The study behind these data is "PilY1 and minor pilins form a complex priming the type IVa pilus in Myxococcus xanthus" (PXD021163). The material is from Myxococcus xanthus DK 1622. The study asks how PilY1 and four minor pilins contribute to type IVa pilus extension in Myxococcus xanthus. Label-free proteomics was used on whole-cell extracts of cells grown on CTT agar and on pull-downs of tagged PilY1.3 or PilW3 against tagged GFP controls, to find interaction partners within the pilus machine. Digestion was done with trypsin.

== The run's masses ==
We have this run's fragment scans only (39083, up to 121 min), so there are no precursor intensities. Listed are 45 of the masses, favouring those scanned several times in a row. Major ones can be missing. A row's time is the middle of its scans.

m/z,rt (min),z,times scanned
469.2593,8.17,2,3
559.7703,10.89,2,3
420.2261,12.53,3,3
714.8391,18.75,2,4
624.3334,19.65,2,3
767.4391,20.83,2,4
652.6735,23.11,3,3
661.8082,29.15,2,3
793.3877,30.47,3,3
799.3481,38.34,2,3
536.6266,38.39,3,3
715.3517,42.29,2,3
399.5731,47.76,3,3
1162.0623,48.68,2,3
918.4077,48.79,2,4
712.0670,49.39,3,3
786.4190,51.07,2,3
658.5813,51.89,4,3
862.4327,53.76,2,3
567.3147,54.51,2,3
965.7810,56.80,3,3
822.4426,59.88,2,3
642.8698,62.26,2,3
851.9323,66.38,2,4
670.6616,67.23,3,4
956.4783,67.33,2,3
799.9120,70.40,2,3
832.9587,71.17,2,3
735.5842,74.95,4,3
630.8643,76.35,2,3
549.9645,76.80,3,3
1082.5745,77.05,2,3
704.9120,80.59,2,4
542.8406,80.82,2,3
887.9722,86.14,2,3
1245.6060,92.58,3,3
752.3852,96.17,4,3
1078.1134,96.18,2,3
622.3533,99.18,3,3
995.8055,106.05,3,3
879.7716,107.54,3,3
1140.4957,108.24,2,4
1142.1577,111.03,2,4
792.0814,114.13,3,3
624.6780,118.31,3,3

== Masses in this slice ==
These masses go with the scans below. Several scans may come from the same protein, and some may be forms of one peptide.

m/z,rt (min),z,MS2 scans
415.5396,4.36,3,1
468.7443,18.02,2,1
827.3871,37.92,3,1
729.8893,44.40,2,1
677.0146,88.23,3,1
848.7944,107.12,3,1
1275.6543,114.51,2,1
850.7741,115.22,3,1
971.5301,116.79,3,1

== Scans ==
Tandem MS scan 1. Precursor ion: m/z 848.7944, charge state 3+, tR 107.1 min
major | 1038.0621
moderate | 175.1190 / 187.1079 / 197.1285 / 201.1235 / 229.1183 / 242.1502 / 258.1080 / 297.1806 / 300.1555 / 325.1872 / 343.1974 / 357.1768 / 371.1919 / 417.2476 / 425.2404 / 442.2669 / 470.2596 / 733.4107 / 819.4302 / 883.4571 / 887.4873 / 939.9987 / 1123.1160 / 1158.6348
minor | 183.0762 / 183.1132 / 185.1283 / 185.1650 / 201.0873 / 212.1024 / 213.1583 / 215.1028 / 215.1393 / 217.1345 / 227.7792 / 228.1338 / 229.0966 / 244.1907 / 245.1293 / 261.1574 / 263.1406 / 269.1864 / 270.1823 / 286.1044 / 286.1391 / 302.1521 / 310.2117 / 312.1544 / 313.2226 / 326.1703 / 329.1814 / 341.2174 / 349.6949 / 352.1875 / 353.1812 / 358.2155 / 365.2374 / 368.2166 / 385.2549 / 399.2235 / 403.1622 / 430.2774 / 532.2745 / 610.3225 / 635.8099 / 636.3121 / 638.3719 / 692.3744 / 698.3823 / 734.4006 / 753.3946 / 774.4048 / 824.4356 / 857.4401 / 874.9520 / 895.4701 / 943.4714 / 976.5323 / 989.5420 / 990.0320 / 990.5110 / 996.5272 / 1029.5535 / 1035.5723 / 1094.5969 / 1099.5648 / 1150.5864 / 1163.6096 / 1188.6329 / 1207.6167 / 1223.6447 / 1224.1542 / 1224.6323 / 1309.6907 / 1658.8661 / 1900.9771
Top candidate: VEAGLPVLQGDRPLPDILEDLER [0.99]
From: Sigma-54 dependent DNA-binding response regulator SasR (sasR, Q1DCW9)
Annotated peaks: 175.1190 is y1, 183.0762 is internal EA-18, 185.1650 is internal VL-28, 197.1285 is internal PV, 201.0873 is internal EA, 201.1235 is a2, 213.1583 is internal VL, 229.1183 is b2, 242.1502 is internal LQ, 258.1080 is internal EAG, 300.1555 is b3, 310.2117 is internal LPV, 326.1703 is internal LPD, 329.1814 is a4, 341.2174 is internal VLQ, 357.1768 is b4, 371.1919 is internal EAGL, 417.2476 is y3, 442.2669 is a5, 470.2596 is b5, 532.2745 is y4, 610.3225 is internal PVLQGD, 733.4107 is y12(2+), 774.4048 is y6, 819.4302 is y14(2+), 874.9520 is y15-17(2+), 883.4571 is y15(2+), 887.4873 is y7, 939.9987 is y16(2+), 989.5420 is y17(2+), 1029.5535 is y18-17(2+), 1038.0621 is y18(2+), 1094.5969 is y19(2+), 1099.5648 is y9, 1123.1160 is y20(2+), 1158.6348 is y21(2+), 1309.6907 is y11

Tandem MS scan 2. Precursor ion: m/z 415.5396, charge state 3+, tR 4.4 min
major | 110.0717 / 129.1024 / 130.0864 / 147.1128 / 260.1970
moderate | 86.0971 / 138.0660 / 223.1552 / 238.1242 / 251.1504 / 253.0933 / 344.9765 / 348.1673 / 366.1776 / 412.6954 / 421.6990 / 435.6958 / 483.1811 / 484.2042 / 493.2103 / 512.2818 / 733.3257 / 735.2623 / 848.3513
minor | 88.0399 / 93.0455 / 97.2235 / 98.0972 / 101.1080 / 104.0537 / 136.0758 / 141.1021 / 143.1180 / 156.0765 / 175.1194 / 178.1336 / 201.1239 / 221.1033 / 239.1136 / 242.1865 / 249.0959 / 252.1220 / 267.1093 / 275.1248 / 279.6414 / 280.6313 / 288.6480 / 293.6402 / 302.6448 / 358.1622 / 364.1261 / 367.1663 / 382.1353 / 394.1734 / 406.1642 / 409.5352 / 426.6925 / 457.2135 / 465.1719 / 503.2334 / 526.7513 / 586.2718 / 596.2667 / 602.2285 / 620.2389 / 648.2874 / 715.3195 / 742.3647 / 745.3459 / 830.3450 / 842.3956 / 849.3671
Top candidate: HIDHTEHDIK [0.99]
From: Acetyl-CoA hydrolase/transferase family protein (MXAN_2285, Q1DA17)
Annotated peaks: 86.0971 is imm(L/I), 88.0399 is imm(D), 101.1080 is imm(K), 110.0717 is imm(H), 129.1024 is y1-18, 130.0864 is y1-17, 147.1128 is y1, 221.1033 is internal HT-18, 223.1552 is a2, 239.1136 is internal HT, 242.1865 is y2-18, 249.0959 is internal EH-18, 251.1504 is b2, 252.1220 is b4(2+), 253.0933 is internal DH, 260.1970 is y2, 267.1093 is internal EH, 293.6402 is b5-18(2+), 302.6448 is b5(2+), 348.1673 is b3-18, 358.1622 is b6-18(2+), 364.1261 is internal EHD-18, 366.1776 is b3, 367.1663 is b6(2+), 382.1353 is internal EHD, 409.5352 is prec-18(3+), 426.6925 is b7-18(2+), 435.6958 is b7(2+), 483.1811 is internal DHTE, 484.2042 is b8-18(2+), 493.2103 is b8(2+), 503.2334 is b4, 512.2818 is y4, 586.2718 is b5-18, 715.3195 is b6-18, 733.3257 is b6

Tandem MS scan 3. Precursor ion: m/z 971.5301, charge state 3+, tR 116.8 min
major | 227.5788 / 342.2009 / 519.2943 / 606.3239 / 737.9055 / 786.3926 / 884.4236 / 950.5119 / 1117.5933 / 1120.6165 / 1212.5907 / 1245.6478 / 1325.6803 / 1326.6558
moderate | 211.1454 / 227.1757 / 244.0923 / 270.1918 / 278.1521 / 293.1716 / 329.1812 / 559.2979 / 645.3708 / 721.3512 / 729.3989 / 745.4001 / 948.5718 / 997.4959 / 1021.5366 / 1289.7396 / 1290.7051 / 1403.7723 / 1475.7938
Top candidate: RLPPIQSGVGNVANAIISQLYDSPFQK [0.90]
From: Acetyl-CoA hydrolase/transferase family protein (MXAN_2285, Q1DA17)
Annotated peaks: 211.1454 is internal LP, 227.1757 is internal II, 270.1918 is b2, 329.1812 is internal IQS, 519.2943 is y4, 606.3239 is y5, 645.3708 is b13(2+), 721.3512 is y6, 729.3989 is b15-17(2+), 737.9055 is b15(2+), 884.4236 is y7, 948.5718 is b9, 997.4959 is y8, 1212.5907 is y10, 1289.7396 is b13, 1325.6803 is y11, 1403.7723 is b14

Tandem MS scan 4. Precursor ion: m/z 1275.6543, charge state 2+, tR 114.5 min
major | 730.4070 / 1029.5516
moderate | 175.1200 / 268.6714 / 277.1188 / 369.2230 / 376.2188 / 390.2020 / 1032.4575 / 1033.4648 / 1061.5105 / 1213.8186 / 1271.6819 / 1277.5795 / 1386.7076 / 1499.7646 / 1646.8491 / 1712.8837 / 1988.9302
Top candidate: FELADGGTLFLDEIGEIPASVQTK [0.90]
From: Sigma-54 dependent DNA-binding response regulator SasR (sasR, Q1DCW9)
Annotated peaks: 277.1188 is b2, 376.2188 is y3, 390.2020 is b3, 730.4070 is y7, 1029.5516 is y10, 1271.6819 is y12, 1386.7076 is y13, 1646.8491 is y15

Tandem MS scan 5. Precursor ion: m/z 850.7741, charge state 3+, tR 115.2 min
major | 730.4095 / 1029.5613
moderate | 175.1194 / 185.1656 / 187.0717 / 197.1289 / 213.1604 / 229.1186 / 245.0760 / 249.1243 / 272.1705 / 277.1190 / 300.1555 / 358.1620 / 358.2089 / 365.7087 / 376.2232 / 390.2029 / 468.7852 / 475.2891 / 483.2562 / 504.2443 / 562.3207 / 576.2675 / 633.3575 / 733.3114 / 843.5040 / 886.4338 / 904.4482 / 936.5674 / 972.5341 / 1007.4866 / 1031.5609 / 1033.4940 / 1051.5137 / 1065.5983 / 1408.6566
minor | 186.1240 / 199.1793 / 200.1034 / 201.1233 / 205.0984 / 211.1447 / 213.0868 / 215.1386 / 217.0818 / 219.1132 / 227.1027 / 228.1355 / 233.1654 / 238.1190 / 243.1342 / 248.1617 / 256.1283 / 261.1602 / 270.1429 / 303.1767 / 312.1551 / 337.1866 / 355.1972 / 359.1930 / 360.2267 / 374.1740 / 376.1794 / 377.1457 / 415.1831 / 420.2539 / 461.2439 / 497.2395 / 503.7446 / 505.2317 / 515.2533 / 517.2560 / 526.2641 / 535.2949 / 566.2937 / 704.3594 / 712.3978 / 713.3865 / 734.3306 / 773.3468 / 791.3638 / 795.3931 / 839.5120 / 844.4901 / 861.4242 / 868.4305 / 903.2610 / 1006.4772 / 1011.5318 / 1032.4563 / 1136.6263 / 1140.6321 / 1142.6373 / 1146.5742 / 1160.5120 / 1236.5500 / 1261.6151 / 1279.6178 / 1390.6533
The same neutral mass as scan 4, at another charge. Recurring here: scan 4's b2, b3, y3, y7 and y10.
Top candidate: FELADGGTLFLDEIGEIPASVQTK [0.99]
From: Sigma-54 dependent DNA-binding response regulator SasR (sasR, Q1DCW9)
Annotated peaks: 187.0717 is internal AD, 197.1289 is internal TL-18, 201.1233 is internal LD-28, 211.1447 is internal IP, 215.1386 is internal TL, 217.0818 is internal DE-28, 228.1355 is internal VQ, 229.1186 is internal LD, 233.1654 is internal LF-28, 238.1190 is internal PAS-18, 243.1342 is internal EL, 245.0760 is internal DE, 248.1617 is y2, 249.1243 is a2, 256.1283 is internal PAS, 261.1602 is internal LF, 277.1190 is b2, 300.1555 is internal LAD, 355.1972 is internal PASV, 358.1620 is internal LDE, 358.2089 is y3-18, 359.1930 is y3-17, 365.7087 is y7(2+), 376.2232 is y3, 390.2029 is b3, 415.1831 is internal DEIG, 461.2439 is b4, 475.2891 is y4, 483.2562 is internal PASVQ, 505.2317 is internal FLDE, 562.3207 is y5, 576.2675 is b5, 633.3575 is y6, 712.3978 is y7-18, 713.3865 is y7-17, 730.4095 is y7, 773.3468 is b8-18, 791.3638 is b8, 843.5040 is y8, 886.4338 is b9-18, 904.4482 is b9, 972.5341 is y9, 1029.5613 is y10, 1033.4940 is b10-18, 1051.5137 is b10, 1142.6373 is y11, 1146.5742 is b11-18, 1261.6151 is b12-18, 1279.6178 is b12, 1390.6533 is b13-18, 1408.6566 is b13

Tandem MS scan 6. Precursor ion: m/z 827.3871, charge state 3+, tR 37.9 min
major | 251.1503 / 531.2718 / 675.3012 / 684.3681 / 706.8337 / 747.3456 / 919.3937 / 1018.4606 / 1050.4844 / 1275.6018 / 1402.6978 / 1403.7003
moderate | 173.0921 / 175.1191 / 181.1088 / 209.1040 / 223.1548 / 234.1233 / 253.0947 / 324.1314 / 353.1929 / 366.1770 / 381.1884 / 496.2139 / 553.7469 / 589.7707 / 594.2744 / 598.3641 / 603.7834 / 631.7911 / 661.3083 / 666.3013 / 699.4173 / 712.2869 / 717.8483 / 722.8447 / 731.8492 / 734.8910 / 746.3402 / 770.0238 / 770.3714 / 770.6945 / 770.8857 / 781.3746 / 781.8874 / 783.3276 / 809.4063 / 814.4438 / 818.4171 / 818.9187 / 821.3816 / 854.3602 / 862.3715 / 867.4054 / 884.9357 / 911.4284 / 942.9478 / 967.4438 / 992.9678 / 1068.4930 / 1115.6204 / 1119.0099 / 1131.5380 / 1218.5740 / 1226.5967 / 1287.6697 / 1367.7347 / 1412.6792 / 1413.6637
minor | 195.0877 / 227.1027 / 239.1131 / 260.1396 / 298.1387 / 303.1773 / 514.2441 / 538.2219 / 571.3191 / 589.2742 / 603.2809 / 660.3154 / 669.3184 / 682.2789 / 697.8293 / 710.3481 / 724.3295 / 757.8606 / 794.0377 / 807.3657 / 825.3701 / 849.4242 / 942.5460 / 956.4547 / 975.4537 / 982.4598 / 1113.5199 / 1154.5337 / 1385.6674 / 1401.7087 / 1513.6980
Top candidate: TAAHDTDAALTHGSLVGDSEPMQR [0.99]
From: Sigma-54 dependent DNA-binding response regulator SasR (sasR, Q1DCW9)
Annotated peaks: 173.0921 is b2, 175.1191 is y1, 181.1088 is internal AH-28, 195.0877 is internal HG, 209.1040 is internal AH, 227.1027 is internal EP, 239.1131 is internal TH, 253.0947 is internal HD, 303.1773 is y2, 324.1314 is internal AHD, 353.1929 is a4, 381.1884 is b4, 496.2139 is b5, 514.2441 is y4-17, 531.2718 is y4, 594.2744 is b12-18(2+), 603.2809 is b12(2+), 631.7911 is b13(2+), 660.3154 is y5, 666.3013 is b14-18(2+), 675.3012 is b14(2+), 697.8293 is y13-18(2+), 706.8337 is y13(2+), 712.2869 is b7, 722.8447 is b15-18(2+), 731.8492 is b15(2+), 747.3456 is y6, 770.0238 is y22(3+), 781.3746 is b16(2+), 783.3276 is b8, 821.3816 is prec-18(3+), 849.4242 is y16(2+), 854.3602 is b9, 862.3715 is y7, 867.4054 is b18(2+), 884.9357 is y17(2+), 919.3937 is y8, 967.4438 is b10, 975.4537 is b20(2+), 992.9678 is y19(2+), 1018.4606 is y9, 1050.4844 is y20(2+), 1068.4930 is b11, 1119.0099 is y21(2+), 1131.5380 is y10, 1154.5337 is y22(2+), 1218.5740 is y11, 1275.6018 is y12, 1513.6980 is y14

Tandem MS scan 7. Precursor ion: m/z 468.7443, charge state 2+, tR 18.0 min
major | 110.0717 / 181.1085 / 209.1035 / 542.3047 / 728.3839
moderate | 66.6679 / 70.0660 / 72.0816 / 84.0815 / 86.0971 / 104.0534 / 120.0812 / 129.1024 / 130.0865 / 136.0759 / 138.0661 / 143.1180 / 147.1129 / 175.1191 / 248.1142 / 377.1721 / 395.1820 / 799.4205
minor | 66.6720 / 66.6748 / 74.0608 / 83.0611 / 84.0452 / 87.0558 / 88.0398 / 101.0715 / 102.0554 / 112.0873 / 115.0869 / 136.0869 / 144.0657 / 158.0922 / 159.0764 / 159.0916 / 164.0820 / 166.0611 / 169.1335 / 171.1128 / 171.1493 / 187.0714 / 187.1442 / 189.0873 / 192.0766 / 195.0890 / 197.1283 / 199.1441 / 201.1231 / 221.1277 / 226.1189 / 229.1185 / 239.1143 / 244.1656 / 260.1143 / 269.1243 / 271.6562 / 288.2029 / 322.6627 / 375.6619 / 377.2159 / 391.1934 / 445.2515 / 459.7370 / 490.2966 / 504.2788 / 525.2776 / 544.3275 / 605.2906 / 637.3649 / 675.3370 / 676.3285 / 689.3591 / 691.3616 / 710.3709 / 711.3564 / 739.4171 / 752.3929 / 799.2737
Top candidate: HAWPGNVR [0.99]
From: Sigma-54 dependent DNA-binding response regulator SasR (sasR, Q1DCW9)
Annotated peaks: 70.0660 is imm(P), 72.0816 is imm(V), 87.0558 is imm(N), 110.0717 is imm(H), 112.0873 is imm(R-17), 158.0922 is y1-17, 159.0916 is imm(W), 175.1191 is y1, 181.1085 is a2, 209.1035 is b2, 269.1243 is internal PGN, 271.6562 is y5(2+), 377.1721 is b3-18, 395.1820 is b3, 445.2515 is y4, 459.7370 is prec-18(2+), 525.2776 is y5-17, 542.3047 is y5, 711.3564 is y6-17, 728.3839 is y6, 799.4205 is y7

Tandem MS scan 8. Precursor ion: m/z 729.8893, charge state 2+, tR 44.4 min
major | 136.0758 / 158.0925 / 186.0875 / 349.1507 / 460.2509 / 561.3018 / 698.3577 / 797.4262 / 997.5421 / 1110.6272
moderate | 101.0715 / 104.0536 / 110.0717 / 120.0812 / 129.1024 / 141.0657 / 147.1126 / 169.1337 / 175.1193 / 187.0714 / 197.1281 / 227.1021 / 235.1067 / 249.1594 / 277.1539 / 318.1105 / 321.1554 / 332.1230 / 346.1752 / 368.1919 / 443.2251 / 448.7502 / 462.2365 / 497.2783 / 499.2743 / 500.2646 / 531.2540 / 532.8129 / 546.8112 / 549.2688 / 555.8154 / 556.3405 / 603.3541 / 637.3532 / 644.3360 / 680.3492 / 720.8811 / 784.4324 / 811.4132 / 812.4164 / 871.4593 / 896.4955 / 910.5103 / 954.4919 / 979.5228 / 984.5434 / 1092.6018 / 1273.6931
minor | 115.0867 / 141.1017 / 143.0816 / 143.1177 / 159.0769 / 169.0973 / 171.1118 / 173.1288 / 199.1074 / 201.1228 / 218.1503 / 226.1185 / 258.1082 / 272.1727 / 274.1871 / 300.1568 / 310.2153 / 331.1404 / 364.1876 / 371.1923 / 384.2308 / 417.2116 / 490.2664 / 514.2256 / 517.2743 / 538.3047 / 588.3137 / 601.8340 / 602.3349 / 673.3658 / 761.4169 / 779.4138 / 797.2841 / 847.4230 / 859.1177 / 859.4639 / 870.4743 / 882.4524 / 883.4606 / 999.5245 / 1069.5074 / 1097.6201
Top candidate: NAYLSIVHTPSTR [0.99]
From: Acetyl-CoA hydrolase/transferase family protein (MXAN_2285, Q1DA17)
Annotated peaks: 110.0717 is imm(H), 136.0758 is imm(Y), 158.0925 is a2, 171.1118 is internal TP-28, 173.1288 is internal LS-28, 175.1193 is y1, 186.0875 is b2, 199.1074 is internal TP, 201.1228 is internal LS, 235.1067 is internal AY, 249.1594 is internal YL-28, 277.1539 is internal YL, 321.1554 is a3, 331.1404 is b3-18, 332.1230 is b3-17, 346.1752 is y3-17, 349.1507 is b3, 364.1876 is internal YLS, 443.2251 is y4-17, 460.2509 is y4, 462.2365 is b4, 490.2664 is y9-18(2+), 499.2743 is y9(2+), 500.2646 is b9(2+), 531.2540 is b5-18, 546.8112 is y10-18(2+), 549.2688 is b5, 555.8154 is y10(2+), 561.3018 is y5, 637.3532 is y11(2+), 644.3360 is b6-18, 680.3492 is y6-18, 698.3577 is y6, 720.8811 is prec-18(2+), 761.4169 is b7, 779.4138 is y7-18, 797.4262 is y7, 910.5103 is y8, 979.5228 is y9-18, 997.5421 is y9, 999.5245 is b9, 1110.6272 is y10, 1273.6931 is y11

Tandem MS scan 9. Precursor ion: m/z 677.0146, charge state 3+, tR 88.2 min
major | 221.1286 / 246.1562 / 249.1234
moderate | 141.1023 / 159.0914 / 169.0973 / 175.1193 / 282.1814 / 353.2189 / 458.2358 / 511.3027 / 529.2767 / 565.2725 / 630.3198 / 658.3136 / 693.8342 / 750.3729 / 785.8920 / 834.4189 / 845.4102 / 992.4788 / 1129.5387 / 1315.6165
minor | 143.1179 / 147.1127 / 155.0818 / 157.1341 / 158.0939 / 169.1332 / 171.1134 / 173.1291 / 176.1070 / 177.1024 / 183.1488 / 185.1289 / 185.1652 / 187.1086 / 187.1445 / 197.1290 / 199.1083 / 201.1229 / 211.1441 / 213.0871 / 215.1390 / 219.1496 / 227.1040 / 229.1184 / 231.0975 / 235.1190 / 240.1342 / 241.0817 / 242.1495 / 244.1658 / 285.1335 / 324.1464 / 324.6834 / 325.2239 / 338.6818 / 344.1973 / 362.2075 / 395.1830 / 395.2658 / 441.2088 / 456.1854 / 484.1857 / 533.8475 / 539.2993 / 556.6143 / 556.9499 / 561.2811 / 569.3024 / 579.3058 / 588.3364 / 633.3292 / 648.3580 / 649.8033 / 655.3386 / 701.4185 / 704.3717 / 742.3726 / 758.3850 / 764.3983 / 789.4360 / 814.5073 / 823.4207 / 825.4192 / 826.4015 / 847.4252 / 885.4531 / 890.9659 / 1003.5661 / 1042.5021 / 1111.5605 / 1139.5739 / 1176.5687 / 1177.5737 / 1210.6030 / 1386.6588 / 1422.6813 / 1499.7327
Top candidate: TFLPALAWHFSQTAPDAR [0.99]
From: Acetyl-CoA hydrolase/transferase family protein (MXAN_2285, Q1DA17)
Annotated peaks: 141.1023 is internal PA-28, 157.1341 is internal AL-28, 158.0939 is y1-17, 159.0914 is imm(W), 169.0973 is internal PA, 175.1193 is y1, 183.1488 is internal LP-28, 185.1289 is internal AL, 211.1441 is internal LP, 213.0871 is internal PD, 221.1286 is a2, 246.1562 is y2, 249.1234 is b2, 282.1814 is internal LPA, 285.1335 is internal HF, 324.1464 is internal WH, 344.1973 is b3-18, 353.2189 is internal PALA, 362.2075 is b3, 395.1830 is internal AWH, 395.2658 is internal LPAL, 441.2088 is y4-17, 458.2358 is y4, 529.2767 is y5, 539.2993 is internal PALAW, 556.6143 is y15(3+), 565.2725 is y10(2+), 630.3198 is y6, 649.8033 is y11-17(2+), 658.3136 is y11(2+), 693.8342 is y12(2+), 742.3726 is b13-17(2+), 750.3729 is y13(2+), 758.3850 is y7, 785.8920 is y14(2+), 825.4192 is y15-18(2+), 834.4189 is y15(2+), 845.4102 is y8, 890.9659 is y16(2+), 992.4788 is y9, 1129.5387 is y10, 1315.6165 is y11, 1386.6588 is y12, 1499.7327 is y13

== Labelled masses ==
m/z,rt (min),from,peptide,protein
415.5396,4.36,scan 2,HIDHTEHDIK,Acetyl-CoA hydrolase/transferase family protein (Q1DA17)
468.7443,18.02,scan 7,HAWPGNVR,sasR
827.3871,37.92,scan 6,TAAHDTDAALTHGSLVGDSEPMQR,sasR
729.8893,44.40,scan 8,NAYLSIVHTPSTR,Acetyl-CoA hydrolase/transferase family protein (Q1DA17)
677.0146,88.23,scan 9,TFLPALAWHFSQTAPDAR,Acetyl-CoA hydrolase/transferase family protein (Q1DA17)
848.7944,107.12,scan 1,VEAGLPVLQGDRPLPDILEDLER,sasR
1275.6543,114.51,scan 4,FELADGGTLFLDEIGEIPASVQTK,sasR
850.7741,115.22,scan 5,FELADGGTLFLDEIGEIPASVQTK,sasR
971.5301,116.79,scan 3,RLPPIQSGVGNVANAIISQLYDSPFQK,Acetyl-CoA hydrolase/transferase family protein (Q1DA17)

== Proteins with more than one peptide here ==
- Scans 1, 4, 5, 6 and 7: 4 peptides of Sigma-54 dependent DNA-binding response regulator SasR (sasR, Q1DCW9). These scans cover residues 141-164, 243-266, 366-373 and 408-430 of its 477 residues.
- Scans 2, 3, 8 and 9: 4 peptides of Acetyl-CoA hydrolase/transferase family protein (MXAN_2285, Q1DA17). These scans cover residues 49-66, 261-287, 395-407 and 424-433 of its 509 residues.